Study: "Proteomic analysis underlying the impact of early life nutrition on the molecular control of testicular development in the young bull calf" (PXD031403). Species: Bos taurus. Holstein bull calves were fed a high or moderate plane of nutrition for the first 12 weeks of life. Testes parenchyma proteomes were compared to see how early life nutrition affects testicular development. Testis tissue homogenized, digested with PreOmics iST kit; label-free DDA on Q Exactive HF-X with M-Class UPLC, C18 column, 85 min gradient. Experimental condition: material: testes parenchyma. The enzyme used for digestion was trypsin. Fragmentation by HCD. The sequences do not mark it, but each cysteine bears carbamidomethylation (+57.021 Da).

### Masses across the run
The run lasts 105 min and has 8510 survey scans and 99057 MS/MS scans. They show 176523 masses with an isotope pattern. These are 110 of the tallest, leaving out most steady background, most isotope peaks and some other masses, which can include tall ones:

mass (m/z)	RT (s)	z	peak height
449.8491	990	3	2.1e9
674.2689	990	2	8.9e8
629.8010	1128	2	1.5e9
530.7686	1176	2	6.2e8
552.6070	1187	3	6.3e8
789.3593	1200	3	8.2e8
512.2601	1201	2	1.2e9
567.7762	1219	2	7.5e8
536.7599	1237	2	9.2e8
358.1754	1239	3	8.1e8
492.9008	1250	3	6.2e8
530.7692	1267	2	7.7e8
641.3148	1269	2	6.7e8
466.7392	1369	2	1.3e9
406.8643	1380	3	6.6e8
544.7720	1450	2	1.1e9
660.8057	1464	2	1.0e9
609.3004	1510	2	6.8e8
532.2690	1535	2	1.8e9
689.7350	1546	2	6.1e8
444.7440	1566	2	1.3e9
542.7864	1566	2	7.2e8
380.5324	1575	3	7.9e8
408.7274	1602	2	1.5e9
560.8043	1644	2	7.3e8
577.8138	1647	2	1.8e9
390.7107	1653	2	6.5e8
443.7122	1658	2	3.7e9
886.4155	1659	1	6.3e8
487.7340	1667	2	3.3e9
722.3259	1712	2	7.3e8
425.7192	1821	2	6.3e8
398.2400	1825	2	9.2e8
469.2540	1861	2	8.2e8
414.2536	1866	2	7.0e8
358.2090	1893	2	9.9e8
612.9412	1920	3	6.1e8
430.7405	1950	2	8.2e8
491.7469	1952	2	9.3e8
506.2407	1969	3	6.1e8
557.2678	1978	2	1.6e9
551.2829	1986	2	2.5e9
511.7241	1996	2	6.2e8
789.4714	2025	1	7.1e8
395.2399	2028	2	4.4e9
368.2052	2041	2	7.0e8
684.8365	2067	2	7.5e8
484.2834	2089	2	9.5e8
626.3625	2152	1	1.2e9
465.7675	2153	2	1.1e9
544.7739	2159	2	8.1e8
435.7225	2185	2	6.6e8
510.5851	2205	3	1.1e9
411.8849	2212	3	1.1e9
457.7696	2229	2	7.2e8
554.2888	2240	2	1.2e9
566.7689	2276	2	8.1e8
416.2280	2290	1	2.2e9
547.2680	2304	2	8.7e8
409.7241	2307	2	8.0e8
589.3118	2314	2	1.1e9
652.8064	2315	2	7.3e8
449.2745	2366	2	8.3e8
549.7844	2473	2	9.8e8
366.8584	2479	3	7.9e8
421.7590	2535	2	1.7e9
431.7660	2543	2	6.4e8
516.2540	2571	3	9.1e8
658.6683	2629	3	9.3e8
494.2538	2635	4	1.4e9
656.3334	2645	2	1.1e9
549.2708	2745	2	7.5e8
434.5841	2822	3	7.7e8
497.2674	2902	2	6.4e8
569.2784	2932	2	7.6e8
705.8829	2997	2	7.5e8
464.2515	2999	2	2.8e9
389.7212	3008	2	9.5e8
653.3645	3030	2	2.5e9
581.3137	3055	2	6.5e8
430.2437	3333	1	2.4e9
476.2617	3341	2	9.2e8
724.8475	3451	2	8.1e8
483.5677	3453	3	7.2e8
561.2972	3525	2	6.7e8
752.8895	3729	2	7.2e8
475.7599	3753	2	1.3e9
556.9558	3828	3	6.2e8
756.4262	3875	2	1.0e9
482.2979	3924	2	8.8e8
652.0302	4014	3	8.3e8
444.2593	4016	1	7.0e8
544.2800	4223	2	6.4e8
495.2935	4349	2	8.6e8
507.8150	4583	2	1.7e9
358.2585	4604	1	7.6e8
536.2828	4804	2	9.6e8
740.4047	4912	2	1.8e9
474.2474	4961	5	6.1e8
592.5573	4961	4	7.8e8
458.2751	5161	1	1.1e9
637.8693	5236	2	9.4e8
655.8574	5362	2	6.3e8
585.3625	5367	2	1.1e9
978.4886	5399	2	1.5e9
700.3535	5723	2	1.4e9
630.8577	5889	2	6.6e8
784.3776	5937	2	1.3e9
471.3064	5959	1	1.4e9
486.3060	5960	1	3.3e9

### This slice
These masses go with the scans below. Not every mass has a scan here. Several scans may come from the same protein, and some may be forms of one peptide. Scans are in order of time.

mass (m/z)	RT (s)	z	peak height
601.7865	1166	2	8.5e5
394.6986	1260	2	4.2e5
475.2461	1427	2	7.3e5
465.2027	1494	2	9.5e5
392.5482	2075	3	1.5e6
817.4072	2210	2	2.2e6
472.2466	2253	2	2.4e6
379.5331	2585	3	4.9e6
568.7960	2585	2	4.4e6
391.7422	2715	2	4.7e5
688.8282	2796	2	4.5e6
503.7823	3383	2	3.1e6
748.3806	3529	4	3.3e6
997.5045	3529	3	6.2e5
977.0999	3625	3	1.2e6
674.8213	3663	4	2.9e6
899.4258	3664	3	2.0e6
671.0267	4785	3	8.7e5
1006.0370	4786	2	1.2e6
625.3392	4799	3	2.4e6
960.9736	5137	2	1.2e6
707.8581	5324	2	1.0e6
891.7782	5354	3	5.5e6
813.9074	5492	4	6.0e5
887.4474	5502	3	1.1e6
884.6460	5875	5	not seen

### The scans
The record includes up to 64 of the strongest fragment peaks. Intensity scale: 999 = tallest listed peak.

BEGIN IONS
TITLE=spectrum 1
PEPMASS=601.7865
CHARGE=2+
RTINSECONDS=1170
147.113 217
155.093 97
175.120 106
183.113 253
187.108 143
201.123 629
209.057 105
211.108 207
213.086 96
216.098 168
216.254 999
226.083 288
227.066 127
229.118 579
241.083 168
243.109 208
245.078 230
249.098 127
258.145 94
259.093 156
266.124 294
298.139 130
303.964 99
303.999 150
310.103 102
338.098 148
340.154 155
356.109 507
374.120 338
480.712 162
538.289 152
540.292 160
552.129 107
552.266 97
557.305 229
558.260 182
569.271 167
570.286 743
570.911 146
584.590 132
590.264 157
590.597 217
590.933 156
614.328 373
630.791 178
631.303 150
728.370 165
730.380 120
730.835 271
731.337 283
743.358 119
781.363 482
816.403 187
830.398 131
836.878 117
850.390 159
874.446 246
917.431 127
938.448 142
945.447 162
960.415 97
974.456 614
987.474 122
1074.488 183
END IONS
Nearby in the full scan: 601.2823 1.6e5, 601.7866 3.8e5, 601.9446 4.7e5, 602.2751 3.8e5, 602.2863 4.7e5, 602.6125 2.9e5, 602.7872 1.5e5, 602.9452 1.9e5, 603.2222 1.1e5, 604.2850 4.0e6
Sequence: VEGSSEGPGVER (secure, 99%)
From: Supervillin (SVIL, O46385)
Assignments: 175.120 (y1), 201.123 (a2), 211.108 (b2-H2O), 229.118 (b2), 258.145 (a3), 557.305 (y5), 614.328 (y6), 743.358 (y7), 830.398 (y8), 917.431 (y9), 974.456 (y10)

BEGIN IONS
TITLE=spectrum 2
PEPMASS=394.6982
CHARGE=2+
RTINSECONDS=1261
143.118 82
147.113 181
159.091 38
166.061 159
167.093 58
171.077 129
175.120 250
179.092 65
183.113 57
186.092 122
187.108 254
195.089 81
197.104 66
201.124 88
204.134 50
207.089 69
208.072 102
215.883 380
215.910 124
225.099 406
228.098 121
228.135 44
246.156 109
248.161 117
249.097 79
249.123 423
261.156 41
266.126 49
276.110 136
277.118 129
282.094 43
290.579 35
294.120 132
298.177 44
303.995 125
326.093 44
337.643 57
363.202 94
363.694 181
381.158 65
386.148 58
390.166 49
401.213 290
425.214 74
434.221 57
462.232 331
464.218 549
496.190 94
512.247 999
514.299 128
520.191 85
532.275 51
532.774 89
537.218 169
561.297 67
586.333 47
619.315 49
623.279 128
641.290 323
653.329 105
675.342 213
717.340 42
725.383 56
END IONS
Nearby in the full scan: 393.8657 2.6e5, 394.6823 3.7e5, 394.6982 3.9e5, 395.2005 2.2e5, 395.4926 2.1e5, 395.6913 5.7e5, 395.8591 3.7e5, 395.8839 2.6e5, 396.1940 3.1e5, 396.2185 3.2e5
Sequence: (ac)-AGGVSEAR (probable, 90%)
From: VPS37B subunit of ESCRT-I (VPS37B, A0A3Q1NLW9)
Assignments: 171.077 (b2), 175.120 (y1), 228.098 (b3), 246.156 (y2), 462.232 (y4), 561.297 (y5), 675.342 (y7)

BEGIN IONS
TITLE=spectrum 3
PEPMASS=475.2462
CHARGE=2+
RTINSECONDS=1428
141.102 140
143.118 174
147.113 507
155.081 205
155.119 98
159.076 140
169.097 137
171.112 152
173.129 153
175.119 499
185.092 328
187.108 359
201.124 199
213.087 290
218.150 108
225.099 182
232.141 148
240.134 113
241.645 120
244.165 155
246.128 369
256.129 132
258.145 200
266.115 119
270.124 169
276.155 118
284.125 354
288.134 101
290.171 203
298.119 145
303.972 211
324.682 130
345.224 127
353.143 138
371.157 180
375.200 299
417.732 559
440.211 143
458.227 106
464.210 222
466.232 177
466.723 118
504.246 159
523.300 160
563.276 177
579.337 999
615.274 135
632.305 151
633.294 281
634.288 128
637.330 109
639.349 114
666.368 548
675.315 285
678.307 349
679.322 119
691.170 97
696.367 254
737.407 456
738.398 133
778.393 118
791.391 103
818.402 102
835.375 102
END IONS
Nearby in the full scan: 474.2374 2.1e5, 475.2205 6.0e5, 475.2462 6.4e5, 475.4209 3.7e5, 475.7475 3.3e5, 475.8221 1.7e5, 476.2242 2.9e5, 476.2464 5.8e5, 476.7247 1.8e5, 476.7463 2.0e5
Sequence: DPASPHIGR (secure, 99%)
From: Supervillin (SVIL, O46385)
Assignments: 141.102 (int PA-CO), 143.118 (int IG-CO), 159.076 (int AS), 169.097 (int PA), 171.112 (int IG), 175.119 (y1), 185.092 (a2), 213.087 (b2), 232.141 (y2), 241.645 (y4^2), 256.129 (a3), 266.115 (b3-H2O), 284.125 (b3), 290.171 (y5^2), 324.682 (y6-H2O^2), 345.224 (y3), 353.143 (b4-H2O), 371.157 (b4), 417.732 (y8^2), 579.337 (y5), 666.368 (y6), 737.407 (y7)

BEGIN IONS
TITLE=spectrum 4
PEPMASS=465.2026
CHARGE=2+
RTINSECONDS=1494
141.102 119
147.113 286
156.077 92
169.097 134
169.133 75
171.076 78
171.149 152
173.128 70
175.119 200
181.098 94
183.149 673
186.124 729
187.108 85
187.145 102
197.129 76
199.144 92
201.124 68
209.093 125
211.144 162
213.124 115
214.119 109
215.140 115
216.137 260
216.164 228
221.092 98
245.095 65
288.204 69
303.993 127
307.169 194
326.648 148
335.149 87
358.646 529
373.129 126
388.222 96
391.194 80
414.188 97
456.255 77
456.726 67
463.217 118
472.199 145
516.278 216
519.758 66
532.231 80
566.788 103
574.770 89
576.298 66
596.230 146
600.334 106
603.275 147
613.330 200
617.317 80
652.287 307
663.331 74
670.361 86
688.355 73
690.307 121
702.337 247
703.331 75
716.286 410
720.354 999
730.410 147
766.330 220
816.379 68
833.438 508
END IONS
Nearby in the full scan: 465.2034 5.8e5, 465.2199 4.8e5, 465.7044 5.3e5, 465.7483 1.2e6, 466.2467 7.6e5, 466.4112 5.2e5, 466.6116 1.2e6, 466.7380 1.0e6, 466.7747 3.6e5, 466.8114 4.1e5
Sequence: YGLNM(ox)CR (probable, 90%)
From: Small ribosomal subunit protein uS14 (RPS29, P62276)
Assignments: 175.119 (y1), 221.092 (b2), 335.149 (y2), 532.231 (y4-CH4SO), 596.230 (y4), 702.337 (y6-CH4SO), 766.330 (y6)

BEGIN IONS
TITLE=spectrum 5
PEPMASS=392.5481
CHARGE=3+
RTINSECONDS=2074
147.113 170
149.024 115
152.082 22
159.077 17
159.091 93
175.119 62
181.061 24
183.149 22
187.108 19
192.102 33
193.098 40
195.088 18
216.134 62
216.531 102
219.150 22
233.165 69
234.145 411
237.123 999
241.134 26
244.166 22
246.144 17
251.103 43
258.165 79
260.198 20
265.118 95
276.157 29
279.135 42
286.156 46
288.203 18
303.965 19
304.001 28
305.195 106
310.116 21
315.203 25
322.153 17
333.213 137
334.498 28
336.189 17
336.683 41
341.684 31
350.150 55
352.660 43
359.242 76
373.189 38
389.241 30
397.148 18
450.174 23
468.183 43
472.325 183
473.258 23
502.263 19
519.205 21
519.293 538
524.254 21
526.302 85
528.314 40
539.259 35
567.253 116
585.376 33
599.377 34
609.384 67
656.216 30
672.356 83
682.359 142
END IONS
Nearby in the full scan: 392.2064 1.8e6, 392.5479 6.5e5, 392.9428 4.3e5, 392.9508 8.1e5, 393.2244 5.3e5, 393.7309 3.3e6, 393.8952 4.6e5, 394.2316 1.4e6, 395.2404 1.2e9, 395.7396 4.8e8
Sequence: HGDSAVHLALR (secure, 99%)
From: Nuclear factor NF-kappa-B p100 subunit (NFKB2, A7MBB7)
Assignments: 175.119 (y1), 195.088 (b2), 288.203 (y2), 305.195 (y5^2), 310.116 (b3), 352.660 (b7^2), 359.242 (y3), 397.148 (b4), 450.174 (b5-H2O), 468.183 (b5), 472.325 (y4), 539.259 (a6), 567.253 (b6), 609.384 (y5)

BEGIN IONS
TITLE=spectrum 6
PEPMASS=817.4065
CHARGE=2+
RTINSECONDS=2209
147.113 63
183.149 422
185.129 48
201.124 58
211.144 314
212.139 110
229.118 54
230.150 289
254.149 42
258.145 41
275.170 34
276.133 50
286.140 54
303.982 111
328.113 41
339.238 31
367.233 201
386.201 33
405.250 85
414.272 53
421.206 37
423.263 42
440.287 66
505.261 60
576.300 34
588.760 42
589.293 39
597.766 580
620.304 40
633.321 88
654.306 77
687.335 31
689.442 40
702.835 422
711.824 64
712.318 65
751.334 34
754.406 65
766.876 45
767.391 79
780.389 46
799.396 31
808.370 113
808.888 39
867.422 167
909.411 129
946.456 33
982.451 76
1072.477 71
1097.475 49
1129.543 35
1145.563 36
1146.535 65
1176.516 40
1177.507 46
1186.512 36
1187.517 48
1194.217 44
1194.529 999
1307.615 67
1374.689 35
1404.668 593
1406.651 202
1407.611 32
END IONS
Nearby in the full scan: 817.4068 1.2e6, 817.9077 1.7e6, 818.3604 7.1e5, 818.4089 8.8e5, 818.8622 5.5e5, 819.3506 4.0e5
Sequence: TKPLPDDSFGATEQK (secure, 99%)
From: Supervillin (SVIL, O46385)
Assignments: 147.113 (y1), 183.149 (int PL-CO), 211.144 (int PL), 212.139 (b2-H2O), 230.150 (b2), 258.145 (y2-NH3), 275.170 (y2), 276.133 (int FGA), 328.113 (int PDD), 339.238 (int KPL), 386.201 (y3-H2O), 423.263 (b4-NH3), 440.287 (b4), 505.261 (y4), 576.300 (y5), 588.760 (y11-H2O^2), 597.766 (y11^2), 633.321 (y6), 654.306 (y12^2), 702.835 (y13^2), 766.876 (y14^2), 767.391 (b7), 780.389 (y7), 808.888 (p-NH3^2), 867.422 (y8), 982.451 (y9), 1097.475 (y10), 1129.543 (b11), 1176.516 (y11-H2O), 1177.507 (y11-NH3), 1194.529 (y11), 1307.615 (y12), 1404.668 (y13)

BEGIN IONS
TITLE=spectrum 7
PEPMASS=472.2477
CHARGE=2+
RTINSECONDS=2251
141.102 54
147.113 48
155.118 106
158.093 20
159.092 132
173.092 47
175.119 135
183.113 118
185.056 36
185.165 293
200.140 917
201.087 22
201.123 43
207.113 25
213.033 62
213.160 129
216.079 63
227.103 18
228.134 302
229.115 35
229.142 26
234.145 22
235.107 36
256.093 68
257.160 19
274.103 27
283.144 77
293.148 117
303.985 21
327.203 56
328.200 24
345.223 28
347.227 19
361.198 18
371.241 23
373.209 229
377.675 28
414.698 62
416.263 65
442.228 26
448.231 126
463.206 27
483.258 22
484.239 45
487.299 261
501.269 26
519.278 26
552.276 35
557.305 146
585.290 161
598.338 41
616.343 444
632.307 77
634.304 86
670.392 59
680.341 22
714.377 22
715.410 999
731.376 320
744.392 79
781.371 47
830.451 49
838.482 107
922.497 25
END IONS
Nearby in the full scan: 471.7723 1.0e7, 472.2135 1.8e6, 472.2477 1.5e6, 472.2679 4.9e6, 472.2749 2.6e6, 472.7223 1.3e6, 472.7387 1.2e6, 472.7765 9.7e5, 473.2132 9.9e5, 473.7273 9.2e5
Sequence: DSALGEVPR (probable, 90%)
From: Supervillin (SVIL, O46385)
Assignments: 158.093 (y1-NH3), 175.119 (y1), 185.056 (b2-H2O), 256.093 (b3-H2O), 274.103 (b3), 371.241 (y3), 483.258 (y4-NH3), 557.305 (y5), 670.392 (y6)
Probable second peptide in the scan: YFDGDLSK [z=2] - 147.113 (y1), 234.145 (y2), 347.227 (y3), 519.278 (y5), 634.304 (y6), 781.371 (y7)

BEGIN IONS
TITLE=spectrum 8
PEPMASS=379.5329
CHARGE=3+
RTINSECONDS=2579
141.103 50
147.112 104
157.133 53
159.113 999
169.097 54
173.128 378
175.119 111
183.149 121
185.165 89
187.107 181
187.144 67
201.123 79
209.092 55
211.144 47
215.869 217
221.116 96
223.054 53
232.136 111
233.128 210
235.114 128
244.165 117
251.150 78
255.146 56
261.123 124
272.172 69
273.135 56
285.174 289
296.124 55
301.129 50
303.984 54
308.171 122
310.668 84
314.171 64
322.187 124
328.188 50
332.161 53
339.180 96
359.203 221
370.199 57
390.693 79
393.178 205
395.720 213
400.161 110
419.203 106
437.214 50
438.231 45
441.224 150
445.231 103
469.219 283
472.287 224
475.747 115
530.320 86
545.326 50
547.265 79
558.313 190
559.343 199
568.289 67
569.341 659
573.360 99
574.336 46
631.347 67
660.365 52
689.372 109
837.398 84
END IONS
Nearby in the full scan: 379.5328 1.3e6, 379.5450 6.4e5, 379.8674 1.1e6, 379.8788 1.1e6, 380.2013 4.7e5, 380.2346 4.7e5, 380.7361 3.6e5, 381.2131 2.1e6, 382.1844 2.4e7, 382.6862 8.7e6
Sequence: SVIGHLHPYGG (secure, 99%)
From: Isocitrate dehydrogenase [NAD] subunit beta, mitochondrial (IDH3B, O77784)
Assignments: 159.113 (a2), 169.097 (b2-H2O), 187.107 (b2), 296.124 (y3), 308.171 (int IGH), 390.693 (y7^2), 393.178 (y4), 419.203 (y8^2), 445.231 (int GHLH), 475.747 (y9^2), 837.398 (y8)

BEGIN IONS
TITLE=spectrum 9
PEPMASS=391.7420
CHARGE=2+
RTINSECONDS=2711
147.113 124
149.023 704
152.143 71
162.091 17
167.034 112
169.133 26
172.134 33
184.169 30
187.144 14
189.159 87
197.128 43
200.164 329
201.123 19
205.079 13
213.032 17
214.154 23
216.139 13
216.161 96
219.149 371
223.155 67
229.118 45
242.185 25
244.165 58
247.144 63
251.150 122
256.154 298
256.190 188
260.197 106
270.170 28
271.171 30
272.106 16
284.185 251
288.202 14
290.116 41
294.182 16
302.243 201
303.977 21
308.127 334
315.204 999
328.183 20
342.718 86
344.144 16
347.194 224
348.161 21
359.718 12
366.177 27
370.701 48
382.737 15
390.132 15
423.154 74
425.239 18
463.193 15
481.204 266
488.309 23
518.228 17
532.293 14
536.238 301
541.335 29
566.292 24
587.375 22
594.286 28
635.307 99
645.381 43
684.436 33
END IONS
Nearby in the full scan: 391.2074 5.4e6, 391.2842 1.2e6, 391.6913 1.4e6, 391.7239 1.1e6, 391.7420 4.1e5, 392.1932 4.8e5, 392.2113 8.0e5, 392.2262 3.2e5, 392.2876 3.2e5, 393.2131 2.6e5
Sequence: QLPSIPK (uncertain, 50%)
From: AKT-interacting protein (AKTIP, A0A3Q1MGX6), if the peptide is right
Assignments: 147.113 (y1), 214.154 (a2), 244.165 (y2), 271.171 (y5^2), 382.737 (p-H2O^2), 541.335 (y5)

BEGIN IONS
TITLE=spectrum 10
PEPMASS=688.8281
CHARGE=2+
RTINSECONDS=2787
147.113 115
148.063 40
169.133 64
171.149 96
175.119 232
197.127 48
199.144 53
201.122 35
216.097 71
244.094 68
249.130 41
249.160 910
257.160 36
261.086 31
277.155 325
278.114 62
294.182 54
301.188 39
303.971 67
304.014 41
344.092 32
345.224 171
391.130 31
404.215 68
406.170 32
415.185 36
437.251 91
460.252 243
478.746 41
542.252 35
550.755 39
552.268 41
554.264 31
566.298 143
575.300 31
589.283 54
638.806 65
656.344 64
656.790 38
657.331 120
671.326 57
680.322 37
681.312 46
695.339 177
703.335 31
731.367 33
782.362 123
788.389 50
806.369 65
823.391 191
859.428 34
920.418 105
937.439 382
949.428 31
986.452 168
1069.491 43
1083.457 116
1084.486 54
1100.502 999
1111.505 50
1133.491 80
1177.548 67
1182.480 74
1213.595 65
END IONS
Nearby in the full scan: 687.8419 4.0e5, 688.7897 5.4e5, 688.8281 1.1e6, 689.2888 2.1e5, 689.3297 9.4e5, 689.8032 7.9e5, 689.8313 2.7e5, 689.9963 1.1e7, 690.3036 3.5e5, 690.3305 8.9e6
Sequence: YIYNQEEYVR (secure, 99%)
From: MHC class II antigen (BOLA-DQB1, G3MWT2)
Assignments: 175.119 (y1), 249.160 (a2), 257.160 (y2-NH3), 277.155 (b2), 278.114 (int YN), 406.170 (int YNQ), 437.251 (y3), 550.755 (y8^2), 554.264 (b4), 566.298 (y4), 680.322 (p-NH3^2), 695.339 (y5), 806.369 (y6-NH3), 823.391 (y6), 920.418 (y7-NH3), 937.439 (y7), 1100.502 (y8), 1213.595 (y9)

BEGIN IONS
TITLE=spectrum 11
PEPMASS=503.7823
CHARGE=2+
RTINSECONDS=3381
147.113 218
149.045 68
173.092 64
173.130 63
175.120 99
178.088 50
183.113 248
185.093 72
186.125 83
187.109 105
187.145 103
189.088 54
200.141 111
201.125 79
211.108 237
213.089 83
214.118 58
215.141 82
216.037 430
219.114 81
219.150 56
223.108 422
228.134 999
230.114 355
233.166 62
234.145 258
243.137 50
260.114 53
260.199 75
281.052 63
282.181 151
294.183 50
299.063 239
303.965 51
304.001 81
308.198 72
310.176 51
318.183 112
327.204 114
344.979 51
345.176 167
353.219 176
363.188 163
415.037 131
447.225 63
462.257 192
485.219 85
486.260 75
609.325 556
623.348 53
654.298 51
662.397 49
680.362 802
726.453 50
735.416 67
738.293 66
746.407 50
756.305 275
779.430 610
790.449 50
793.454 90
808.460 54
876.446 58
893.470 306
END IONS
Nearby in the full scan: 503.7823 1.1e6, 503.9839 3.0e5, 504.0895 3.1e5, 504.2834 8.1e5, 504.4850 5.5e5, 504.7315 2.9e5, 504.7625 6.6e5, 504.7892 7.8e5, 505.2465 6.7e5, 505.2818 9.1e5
Sequence: LNVAFVESK (secure, 99%)
From: Supervillin (SVIL, O46385)
Assignments: 147.113 (y1), 186.125 (int NV-CO), 200.141 (a2), 211.108 (b2-NH3), 214.118 (int NV), 219.114 (int AF), 228.134 (b2), 234.145 (y2), 310.176 (b3-NH3), 318.183 (int VAF), 327.204 (b3), 345.176 (y3-H2O), 363.188 (y3), 447.225 (int AFVE), 462.257 (y4), 609.325 (y5), 680.362 (y6), 779.430 (y7), 876.446 (y8-NH3), 893.470 (y8)

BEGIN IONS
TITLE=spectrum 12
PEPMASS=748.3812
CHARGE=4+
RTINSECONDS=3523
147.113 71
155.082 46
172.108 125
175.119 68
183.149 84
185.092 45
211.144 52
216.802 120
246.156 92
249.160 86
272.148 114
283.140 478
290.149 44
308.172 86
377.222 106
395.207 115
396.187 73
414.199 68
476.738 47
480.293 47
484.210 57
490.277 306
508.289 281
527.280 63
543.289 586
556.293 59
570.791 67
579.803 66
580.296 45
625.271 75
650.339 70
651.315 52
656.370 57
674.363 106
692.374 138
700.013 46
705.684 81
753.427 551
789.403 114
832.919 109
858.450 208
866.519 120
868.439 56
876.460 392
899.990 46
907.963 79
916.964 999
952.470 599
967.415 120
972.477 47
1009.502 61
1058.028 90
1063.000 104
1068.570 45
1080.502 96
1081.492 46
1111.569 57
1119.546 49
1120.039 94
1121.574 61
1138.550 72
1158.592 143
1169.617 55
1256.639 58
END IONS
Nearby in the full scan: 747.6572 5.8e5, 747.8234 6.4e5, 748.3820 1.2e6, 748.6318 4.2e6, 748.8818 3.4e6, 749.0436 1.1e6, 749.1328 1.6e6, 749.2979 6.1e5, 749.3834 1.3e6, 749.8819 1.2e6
Sequence: AVHSLPSPSPGQPASPSHSTSDLPLPAEAR (secure, 99%)
From: Supervillin (SVIL, O46385)
Assignments: 155.082 (int PG), 175.119 (y1), 183.149 (int LP-CO), 185.092 (int PS), 211.144 (int LP), 246.156 (y2), 272.148 (y5^2), 283.140 (int PGQ), 308.172 (b3), 377.222 (y7^2), 395.207 (b4), 480.293 (a5), 490.277 (b5-H2O), 508.289 (b5), 543.289 (y5), 570.791 (b12-H2O^2), 579.803 (b12^2), 656.370 (y6), 674.363 (b7-H2O), 692.374 (b7), 705.684 (y21^3), 753.427 (y7), 789.403 (y15^2), 832.919 (y16^2), 858.450 (b9-H2O), 866.519 (y8), 868.439 (y17^2), 876.460 (b9), 907.963 (y18-H2O^2), 916.964 (y18^2), 972.477 (y19-NH3^2), 1009.502 (y20^2), 1058.028 (y21^2), 1063.000 (b22^2), 1068.570 (y10), 1119.546 (b23^2), 1120.039 (b23^2 13C), 1158.592 (b12), 1169.617 (y11), 1256.639 (y12)

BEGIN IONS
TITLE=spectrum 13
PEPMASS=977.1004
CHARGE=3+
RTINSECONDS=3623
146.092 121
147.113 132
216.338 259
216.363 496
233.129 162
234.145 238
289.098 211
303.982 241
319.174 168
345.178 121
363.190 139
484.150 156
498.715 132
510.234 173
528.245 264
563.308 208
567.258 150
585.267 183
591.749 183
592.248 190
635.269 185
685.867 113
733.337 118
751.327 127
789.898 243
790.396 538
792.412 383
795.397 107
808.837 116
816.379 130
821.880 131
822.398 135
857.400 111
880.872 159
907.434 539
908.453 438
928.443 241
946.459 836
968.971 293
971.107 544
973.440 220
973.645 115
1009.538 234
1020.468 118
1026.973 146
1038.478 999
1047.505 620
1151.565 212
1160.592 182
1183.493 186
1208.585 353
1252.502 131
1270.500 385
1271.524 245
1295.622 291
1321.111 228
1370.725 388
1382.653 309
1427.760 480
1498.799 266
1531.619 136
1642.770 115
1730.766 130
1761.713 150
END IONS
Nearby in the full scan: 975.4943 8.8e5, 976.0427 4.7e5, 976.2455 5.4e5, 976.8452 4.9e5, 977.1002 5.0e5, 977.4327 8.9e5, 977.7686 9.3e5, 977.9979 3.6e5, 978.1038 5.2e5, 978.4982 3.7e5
Sequence: QCTETSGIHADSPYSSGIMDTQSLESK (secure, 99%)
From: Supervillin (SVIL, O46385)
Assignments: 147.113 (y1), 234.145 (y2), 289.098 (b2), 345.178 (y3-H2O), 363.190 (y3), 498.715 (b9-H2O^2), 563.308 (y5), 591.749 (b11-H2O^2), 592.248 (b11-NH3^2), 635.269 (b12-H2O^2), 792.412 (y7), 808.837 (b15-H2O^2), 821.880 (y15^2), 880.872 (b17-H2O^2), 907.434 (y8), 971.107 (p-H2O^3), 1020.468 (y9-H2O), 1026.973 (y19^2), 1038.478 (y9), 1151.565 (y10), 1208.585 (y11), 1270.500 (b12-NH3), 1295.622 (y12), 1321.111 (y25^2), 1382.653 (y13), 1642.770 (y15), 1761.713 (b17-NH3)
Probable second peptide in the scan: SPSGGAAGPLLTPSQSLDGSR [z=2] - 319.174 (y3), 528.245 (b7), 585.267 (b8), 795.397 (b10), 946.459 (y9), 1009.538 (b12), 1047.505 (y10), 1160.592 (y11), 1370.725 (y13), 1427.760 (y14), 1498.799 (y15)

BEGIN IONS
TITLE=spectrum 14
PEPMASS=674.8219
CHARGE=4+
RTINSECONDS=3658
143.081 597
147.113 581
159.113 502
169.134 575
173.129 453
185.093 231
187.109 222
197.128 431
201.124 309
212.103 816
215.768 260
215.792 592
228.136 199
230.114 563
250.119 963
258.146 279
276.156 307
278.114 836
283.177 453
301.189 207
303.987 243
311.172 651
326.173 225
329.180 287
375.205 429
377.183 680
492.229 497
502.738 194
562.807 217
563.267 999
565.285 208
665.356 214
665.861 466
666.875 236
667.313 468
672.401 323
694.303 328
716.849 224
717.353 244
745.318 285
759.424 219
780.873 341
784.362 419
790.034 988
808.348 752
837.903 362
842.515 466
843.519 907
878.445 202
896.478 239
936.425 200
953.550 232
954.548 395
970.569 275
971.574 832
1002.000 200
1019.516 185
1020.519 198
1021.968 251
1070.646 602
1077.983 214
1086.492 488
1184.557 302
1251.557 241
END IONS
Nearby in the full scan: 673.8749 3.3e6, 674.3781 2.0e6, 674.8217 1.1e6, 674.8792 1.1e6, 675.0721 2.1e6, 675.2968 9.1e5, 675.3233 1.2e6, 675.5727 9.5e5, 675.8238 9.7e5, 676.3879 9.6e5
Sequence: AASVPVEFQEHHLSEVQNMASEEK (secure, 99%)
From: Isocitrate dehydrogenase [NAD] subunit beta, mitochondrial (IDH3B, O77784)
Assignments: 143.081 (b2), 147.113 (y1), 212.103 (b3-H2O), 230.114 (b3), 258.146 (y2-H2O), 276.156 (y2), 301.189 (a4), 311.172 (b4-H2O), 326.173 (int PVE), 329.180 (b4), 492.229 (y4), 563.267 (y5), 694.303 (y6), 790.034 (y20^3), 808.348 (y7), 936.425 (y8), 1002.000 (b18^2), 1021.968 (y17^2), 1077.983 (y18-NH3^2), 1086.492 (y18^2), 1184.557 (y20^2), 1251.557 (y11)
Probable second peptide in the scan: NYVQGINLVQAK [z=2] - 278.114 (b2), 377.183 (b3), 672.401 (y6), 842.515 (y8), 970.569 (y9)

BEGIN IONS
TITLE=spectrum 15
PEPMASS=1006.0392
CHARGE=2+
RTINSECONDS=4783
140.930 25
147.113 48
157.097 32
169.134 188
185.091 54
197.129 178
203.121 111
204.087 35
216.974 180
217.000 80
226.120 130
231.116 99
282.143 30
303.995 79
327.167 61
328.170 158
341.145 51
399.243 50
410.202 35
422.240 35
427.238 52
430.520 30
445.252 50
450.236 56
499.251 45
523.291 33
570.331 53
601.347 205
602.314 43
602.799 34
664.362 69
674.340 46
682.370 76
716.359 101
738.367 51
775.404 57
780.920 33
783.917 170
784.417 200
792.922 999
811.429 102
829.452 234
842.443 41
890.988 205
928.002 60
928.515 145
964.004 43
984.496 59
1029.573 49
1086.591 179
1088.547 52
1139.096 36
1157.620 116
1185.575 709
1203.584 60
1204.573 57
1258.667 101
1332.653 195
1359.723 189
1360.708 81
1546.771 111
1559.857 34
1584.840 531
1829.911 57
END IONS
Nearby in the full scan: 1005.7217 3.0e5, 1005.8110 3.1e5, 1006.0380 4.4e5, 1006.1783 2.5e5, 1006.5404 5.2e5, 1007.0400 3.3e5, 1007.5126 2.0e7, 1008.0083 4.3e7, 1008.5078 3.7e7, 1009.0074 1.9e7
Sequence: MVPVPQTTAGTVLDGVNVGR (secure, 99%)
From: Supervillin (SVIL, O46385)
Assignments: 157.097 (int GV), 169.134 (int VP-CO), 197.129 (int VP), 203.121 (a2), 226.120 (int PQ), 231.116 (b2), 327.167 (int PQT), 328.170 (b3), 399.243 (a4), 422.240 (int PVPQ), 427.238 (b4), 445.252 (y4), 499.251 (int PQTTA), 523.291 (int PVPQT), 601.347 (y6), 716.359 (y7), 783.917 (y16-H2O^2), 784.417 (y16-NH3^2), 792.922 (y16^2), 811.429 (y8-H2O), 829.452 (y8), 842.443 (y17^2), 890.988 (y18^2), 928.515 (y9), 1029.573 (y10), 1086.591 (y11), 1157.620 (y12), 1258.667 (y13), 1359.723 (y14), 1584.840 (y16)

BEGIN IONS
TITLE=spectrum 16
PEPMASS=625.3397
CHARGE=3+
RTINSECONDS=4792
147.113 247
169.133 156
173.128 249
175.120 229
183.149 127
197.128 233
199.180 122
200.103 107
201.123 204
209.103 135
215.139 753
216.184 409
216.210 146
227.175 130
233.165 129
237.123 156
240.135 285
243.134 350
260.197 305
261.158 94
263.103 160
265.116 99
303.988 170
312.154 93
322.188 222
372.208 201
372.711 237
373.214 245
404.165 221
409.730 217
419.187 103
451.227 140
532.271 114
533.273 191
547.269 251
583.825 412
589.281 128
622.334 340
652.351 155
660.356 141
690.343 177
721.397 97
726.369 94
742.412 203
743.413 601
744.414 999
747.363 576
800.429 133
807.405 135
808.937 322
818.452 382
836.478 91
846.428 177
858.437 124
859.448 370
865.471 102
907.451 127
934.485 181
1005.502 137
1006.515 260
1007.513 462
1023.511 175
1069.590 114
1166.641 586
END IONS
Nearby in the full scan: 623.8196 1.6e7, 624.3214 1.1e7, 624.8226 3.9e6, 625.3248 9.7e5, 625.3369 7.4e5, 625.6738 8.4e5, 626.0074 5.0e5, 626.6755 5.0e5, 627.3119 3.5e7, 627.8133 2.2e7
Sequence: GSLELAHPPIAQLGDDLK (secure, 99%)
From: Supervillin (SVIL, O46385)
Assignments: 147.113 (y1), 240.135 (b3-H2O), 260.197 (y2), 322.188 (int LAH), 451.227 (int ELAH), 547.269 (y5), 583.825 (y11^2), 652.351 (y12^2), 660.356 (y6), 744.414 (y14^2), 800.429 (y15-NH3^2), 808.937 (y15^2), 859.448 (y8), 865.471 (y16^2), 1069.590 (y10), 1166.641 (y11)

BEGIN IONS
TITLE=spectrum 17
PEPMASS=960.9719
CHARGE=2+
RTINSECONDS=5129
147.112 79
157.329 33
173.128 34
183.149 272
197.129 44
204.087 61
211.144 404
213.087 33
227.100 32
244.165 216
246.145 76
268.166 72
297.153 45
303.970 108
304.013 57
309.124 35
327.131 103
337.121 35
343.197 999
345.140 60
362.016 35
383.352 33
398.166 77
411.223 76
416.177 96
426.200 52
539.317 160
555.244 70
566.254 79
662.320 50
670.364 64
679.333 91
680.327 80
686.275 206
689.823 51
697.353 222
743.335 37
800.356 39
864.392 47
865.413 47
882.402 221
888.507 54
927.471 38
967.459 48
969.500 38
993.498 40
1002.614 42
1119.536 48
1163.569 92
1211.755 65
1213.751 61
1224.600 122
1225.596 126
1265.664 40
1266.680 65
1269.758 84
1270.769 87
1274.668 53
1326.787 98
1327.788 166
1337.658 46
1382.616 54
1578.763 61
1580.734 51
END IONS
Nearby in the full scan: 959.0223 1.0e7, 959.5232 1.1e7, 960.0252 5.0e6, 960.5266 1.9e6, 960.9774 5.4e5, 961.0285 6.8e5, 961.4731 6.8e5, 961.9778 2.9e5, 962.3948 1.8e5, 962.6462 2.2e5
Sequence: ESQAPALPAQEEMPVPLGG (secure, 99%)
From: Apolipoprotein A-IV (APOA4, Q32PJ2)
Assignments: 246.145 (y3), 268.166 (int PLG), 297.153 (int QAP), 327.131 (b3-H2O), 343.197 (y4), 345.140 (b3), 398.166 (b4-H2O), 416.177 (b4), 426.200 (int PAQE), 539.317 (y6), 555.244 (int PAQEE), 566.254 (b6-H2O), 670.364 (y7), 679.333 (b7-H2O), 680.327 (b7-NH3), 697.353 (b7), 993.498 (b10), 1224.600 (y12), 1225.596 (y12 13C), 1337.658 (y13), 1382.616 (b13), 1578.763 (b15)

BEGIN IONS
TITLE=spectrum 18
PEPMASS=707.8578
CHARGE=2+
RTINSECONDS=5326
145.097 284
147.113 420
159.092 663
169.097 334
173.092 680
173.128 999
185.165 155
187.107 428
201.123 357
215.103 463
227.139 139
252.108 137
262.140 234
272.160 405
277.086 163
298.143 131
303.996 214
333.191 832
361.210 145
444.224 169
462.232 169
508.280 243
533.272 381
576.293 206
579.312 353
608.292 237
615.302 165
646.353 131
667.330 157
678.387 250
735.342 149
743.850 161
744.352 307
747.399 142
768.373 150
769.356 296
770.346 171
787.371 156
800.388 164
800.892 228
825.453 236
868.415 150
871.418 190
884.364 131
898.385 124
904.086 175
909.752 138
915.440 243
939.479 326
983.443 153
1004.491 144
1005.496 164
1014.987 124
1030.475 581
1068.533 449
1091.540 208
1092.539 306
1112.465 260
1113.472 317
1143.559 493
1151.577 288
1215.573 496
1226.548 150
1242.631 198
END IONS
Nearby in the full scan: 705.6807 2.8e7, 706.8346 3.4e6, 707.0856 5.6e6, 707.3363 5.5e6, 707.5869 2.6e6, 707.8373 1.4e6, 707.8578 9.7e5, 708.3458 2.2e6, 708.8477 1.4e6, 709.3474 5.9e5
Sequence: TAVLDFTEDYLK (secure, 99%)
From: Syntaxin-18 (STX18, A5PJR7)
Assignments: 145.097 (a2), 147.113 (y1), 173.092 (b2), 272.160 (b3), 667.330 (y5), 768.373 (y6), 915.440 (y7), 1030.475 (y8), 1143.559 (y9), 1242.631 (y10)
Probable second peptide in the scan: TVM(ox)ENFVAFVDK [z=2] - 201.123 (b2), 262.140 (y2), 361.210 (y3), 508.280 (y4), 579.312 (y5), 678.387 (y6), 825.453 (y7), 1068.533 (y9), 1215.573 (y10)

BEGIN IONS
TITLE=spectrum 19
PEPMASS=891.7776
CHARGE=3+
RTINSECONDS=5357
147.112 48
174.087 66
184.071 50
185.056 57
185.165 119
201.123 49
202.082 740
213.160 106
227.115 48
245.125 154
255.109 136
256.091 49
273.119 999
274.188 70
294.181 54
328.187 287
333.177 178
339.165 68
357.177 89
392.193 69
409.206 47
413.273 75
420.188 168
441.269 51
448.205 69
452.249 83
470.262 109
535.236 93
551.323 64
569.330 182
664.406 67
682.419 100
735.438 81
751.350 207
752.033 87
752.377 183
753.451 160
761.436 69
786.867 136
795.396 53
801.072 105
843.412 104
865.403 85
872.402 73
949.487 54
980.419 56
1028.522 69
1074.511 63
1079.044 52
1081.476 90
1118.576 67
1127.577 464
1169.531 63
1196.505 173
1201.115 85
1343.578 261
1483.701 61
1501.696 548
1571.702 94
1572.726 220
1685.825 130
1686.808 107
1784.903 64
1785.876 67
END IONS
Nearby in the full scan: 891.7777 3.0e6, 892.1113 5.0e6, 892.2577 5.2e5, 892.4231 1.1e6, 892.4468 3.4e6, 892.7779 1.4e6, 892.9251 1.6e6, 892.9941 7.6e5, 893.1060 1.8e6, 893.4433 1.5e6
Sequence: NSAFPTGTIVLAPSGWTTHSISN(deam)GEK (secure, 99%)
From: Prostaglandin reductase 1 (PTGR1, Q3SZJ4)
Assignments: 147.112 (y1), 174.087 (a2), 184.071 (b2-H2O), 185.056 (b2-NH3), 185.165 (int IV-CO), 201.123 (int SI), 202.082 (b2), 213.160 (int IV), 245.125 (a3), 255.109 (b3-H2O), 256.091 (b3-NH3), 273.119 (b3), 333.177 (y3), 357.177 (int PTGT), 392.193 (a4), 420.188 (b4), 448.205 (y4), 470.262 (int PTGTI), 535.236 (y5), 569.330 (int PTGTIV), 751.350 (y14^2), 786.867 (y15^2), 801.072 (y23^3), 843.412 (y16^2), 872.402 (y8), 949.487 (y18^2), 1028.522 (y20^2), 1074.511 (y10), 1079.044 (y21^2), 1118.576 (y22-H2O^2), 1127.577 (y22^2), 1201.115 (y23^2), 1483.701 (y14-H2O), 1501.696 (y14), 1572.726 (y15), 1685.825 (y16), 1784.903 (y17)

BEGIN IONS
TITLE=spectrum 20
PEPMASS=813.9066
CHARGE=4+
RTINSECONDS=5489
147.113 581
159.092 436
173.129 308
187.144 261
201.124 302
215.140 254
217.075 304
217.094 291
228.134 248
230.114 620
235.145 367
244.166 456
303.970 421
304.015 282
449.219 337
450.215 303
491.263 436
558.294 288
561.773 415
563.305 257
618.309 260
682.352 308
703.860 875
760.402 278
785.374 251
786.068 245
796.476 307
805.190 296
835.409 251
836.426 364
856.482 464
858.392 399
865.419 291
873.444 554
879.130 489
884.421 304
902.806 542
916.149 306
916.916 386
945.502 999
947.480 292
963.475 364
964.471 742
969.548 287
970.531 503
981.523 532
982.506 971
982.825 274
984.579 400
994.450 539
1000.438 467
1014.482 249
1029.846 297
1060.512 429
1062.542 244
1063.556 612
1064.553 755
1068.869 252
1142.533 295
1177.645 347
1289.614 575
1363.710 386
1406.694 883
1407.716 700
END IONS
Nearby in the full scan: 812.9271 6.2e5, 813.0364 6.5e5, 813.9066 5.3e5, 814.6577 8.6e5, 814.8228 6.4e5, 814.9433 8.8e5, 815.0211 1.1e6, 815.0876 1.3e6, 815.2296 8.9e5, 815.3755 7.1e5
Sequence: TQGEDVRVEGAFPVTM(ox)LPGDGVGPELMHAVK (probable, 90%)
From: Isocitrate dehydrogenase [NAD] subunit beta, mitochondrial (IDH3B, O77784)
Assignments: 147.113 (y1), 230.114 (b2), 491.263 (y9^2), 558.294 (int PVTM(ox)L), 618.309 (y12-NH3^2), 703.860 (y14^2), 760.402 (y15^2), 785.374 (b15-NH3^2), 963.475 (b18-H2O^2), 981.523 (y9), 982.506 (y19^2), 1014.482 (b9), 1063.556 (y10-NH3), 1064.553 (y10-NH3 13C), 1142.533 (b11), 1289.614 (b12)

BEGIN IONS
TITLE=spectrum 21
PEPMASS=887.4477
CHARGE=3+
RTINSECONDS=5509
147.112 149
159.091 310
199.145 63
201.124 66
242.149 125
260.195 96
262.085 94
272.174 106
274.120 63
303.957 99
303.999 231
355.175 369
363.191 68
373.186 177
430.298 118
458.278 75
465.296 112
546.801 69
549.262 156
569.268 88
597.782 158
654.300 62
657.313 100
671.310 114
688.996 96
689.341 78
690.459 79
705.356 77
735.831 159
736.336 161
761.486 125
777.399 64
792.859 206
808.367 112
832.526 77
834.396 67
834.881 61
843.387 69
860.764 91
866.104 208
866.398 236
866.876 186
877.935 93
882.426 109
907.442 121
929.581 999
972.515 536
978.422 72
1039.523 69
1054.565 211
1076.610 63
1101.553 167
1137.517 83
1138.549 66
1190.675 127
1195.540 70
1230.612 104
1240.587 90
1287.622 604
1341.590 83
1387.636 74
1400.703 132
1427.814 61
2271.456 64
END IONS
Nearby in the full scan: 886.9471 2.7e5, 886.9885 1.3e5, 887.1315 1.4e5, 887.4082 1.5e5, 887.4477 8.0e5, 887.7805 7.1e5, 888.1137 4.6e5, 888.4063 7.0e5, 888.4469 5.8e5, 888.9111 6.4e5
Sequence: IQYHEHVTEGFENM(ox)PAAFIGLLK (secure, 99%)
From: Prostaglandin reductase 1 (PTGR1, Q3SZJ4)
Assignments: 147.112 (y1), 242.149 (b2), 260.195 (y2), 430.298 (y4), 465.296 (y9^2), 569.268 (b9^2), 597.782 (b10^2), 654.300 (b5-NH3), 671.310 (b5), 690.459 (y6), 735.831 (b12^2), 736.336 (b12^2 13C), 761.486 (y7), 792.859 (b13^2), 808.367 (b6), 832.526 (y8), 866.104 (p-CH4SO^3), 907.442 (b7), 929.581 (y9), 1076.610 (y10), 1137.517 (b9), 1190.675 (y11)

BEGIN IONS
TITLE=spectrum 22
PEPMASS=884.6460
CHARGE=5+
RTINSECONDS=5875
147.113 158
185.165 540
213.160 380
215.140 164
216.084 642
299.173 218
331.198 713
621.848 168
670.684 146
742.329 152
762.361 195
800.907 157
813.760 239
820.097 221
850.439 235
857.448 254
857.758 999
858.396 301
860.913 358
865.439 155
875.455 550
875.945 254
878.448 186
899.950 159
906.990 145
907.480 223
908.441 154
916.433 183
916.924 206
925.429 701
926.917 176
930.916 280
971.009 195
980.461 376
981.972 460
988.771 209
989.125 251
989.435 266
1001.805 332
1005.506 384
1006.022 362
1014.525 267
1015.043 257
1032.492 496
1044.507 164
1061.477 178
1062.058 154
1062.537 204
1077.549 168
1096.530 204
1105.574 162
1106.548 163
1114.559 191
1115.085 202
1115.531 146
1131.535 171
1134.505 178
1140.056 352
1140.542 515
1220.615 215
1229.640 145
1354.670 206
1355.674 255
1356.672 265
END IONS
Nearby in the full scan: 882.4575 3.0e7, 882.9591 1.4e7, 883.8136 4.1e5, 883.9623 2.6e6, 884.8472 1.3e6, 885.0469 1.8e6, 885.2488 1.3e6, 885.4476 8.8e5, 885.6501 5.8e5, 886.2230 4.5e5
Sequence: LVSQGLEALHSEHQAVLQSLSQTIECLQQGGHEEGLVHEK (probable, 90%)
From: Kinesin light chain 4 (KLC4, Q2HJJ0)
Assignments: 147.113 (y1), 185.165 (a2), 213.160 (b2), 215.140 (int TI), 299.173 (int QGL), 800.907 (b15^2), 850.439 (b16^2), 857.448 (b24^3), 860.913 (y15^2), 906.990 (b17^2), 916.433 (y16-H2O^2), 916.924 (y16-NH3^2), 925.429 (y16^2), 971.009 (b18^2), 981.972 (y17^2), 1005.506 (b19-H2O^2), 1006.022 (b19-NH3^2), 1014.525 (b19^2), 1032.492 (y18^2), 1062.058 (b20-H2O^2), 1062.537 (b20-NH3^2), 1077.549 (y9), 1096.530 (y19^2), 1105.574 (b21-H2O^2), 1131.535 (y20-NH3^2), 1140.056 (y20^2), 1220.615 (b23-NH3^2)

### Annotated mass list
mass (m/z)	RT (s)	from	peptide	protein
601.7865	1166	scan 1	VEGSSEGPGVER	SVIL
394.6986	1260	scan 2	(ac)-AGGVSEAR	VPS37B
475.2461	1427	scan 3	DPASPHIGR	SVIL
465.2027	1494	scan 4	YGLNM(ox)CR	RPS29
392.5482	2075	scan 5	HGDSAVHLALR	NFKB2
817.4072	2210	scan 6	TKPLPDDSFGATEQK	SVIL
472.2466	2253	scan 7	DSALGEVPR	SVIL
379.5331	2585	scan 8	SVIGHLHPYGG	IDH3B
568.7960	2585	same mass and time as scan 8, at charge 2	SVIGHLHPYGG	IDH3B
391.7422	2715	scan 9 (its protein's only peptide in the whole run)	QLPSIPK (uncertain)	AKTIP, if the peptide is right (rests on one peptide)
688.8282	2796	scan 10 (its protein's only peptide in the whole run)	YIYNQEEYVR	BOLA-DQB1 (rests on one peptide)
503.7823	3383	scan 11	LNVAFVESK	SVIL
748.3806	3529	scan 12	AVHSLPSPSPGQPASPSHSTSDLPLPAEAR	SVIL
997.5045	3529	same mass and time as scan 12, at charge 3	AVHSLPSPSPGQPASPSHSTSDLPLPAEAR	SVIL
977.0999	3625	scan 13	QCTETSGIHADSPYSSGIMDTQSLESK	SVIL
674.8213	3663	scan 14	AASVPVEFQEHHLSEVQNMASEEK	IDH3B
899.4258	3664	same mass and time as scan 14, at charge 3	AASVPVEFQEHHLSEVQNMASEEK	IDH3B
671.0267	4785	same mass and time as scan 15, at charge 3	MVPVPQTTAGTVLDGVNVGR	SVIL
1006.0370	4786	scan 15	MVPVPQTTAGTVLDGVNVGR	SVIL
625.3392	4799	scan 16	GSLELAHPPIAQLGDDLK	SVIL
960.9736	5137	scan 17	ESQAPALPAQEEMPVPLGG	APOA4
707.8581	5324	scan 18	TAVLDFTEDYLK	STX18
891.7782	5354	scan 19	NSAFPTGTIVLAPSGWTTHSISN(deam)GEK	PTGR1
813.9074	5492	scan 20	TQGEDVRVEGAFPVTM(ox)LPGDGVGPELMHAVK	IDH3B
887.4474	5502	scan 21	IQYHEHVTEGFENM(ox)PAAFIGLLK	PTGR1
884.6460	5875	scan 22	LVSQGLEALHSEHQAVLQSLSQTIECLQQGGHEEGLVHEK	KLC4

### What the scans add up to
- Scans 1, 3, 6, 7, 11, 12, 13, 15 and 16: 9 peptides of Supervillin (SVIL, O46385). These scans cover residues 47-55, 75-101, 236-244, 248-277, 600-611, 875-889, 978-995, 1363-1371 and 1695-1714 of its 2194 residues.
- Scans 8, 14 and 20: 3 peptides of Isocitrate dehydrogenase [NAD] subunit beta, mitochondrial (IDH3B, O77784). These scans cover residues 38-68, 73-96 and 375-385 of its 385 residues.
- Scans 19 and 21: 2 peptides of Prostaglandin reductase 1 (PTGR1, Q3SZJ4). These scans cover residues 76-101 and 296-318 of its 329 residues.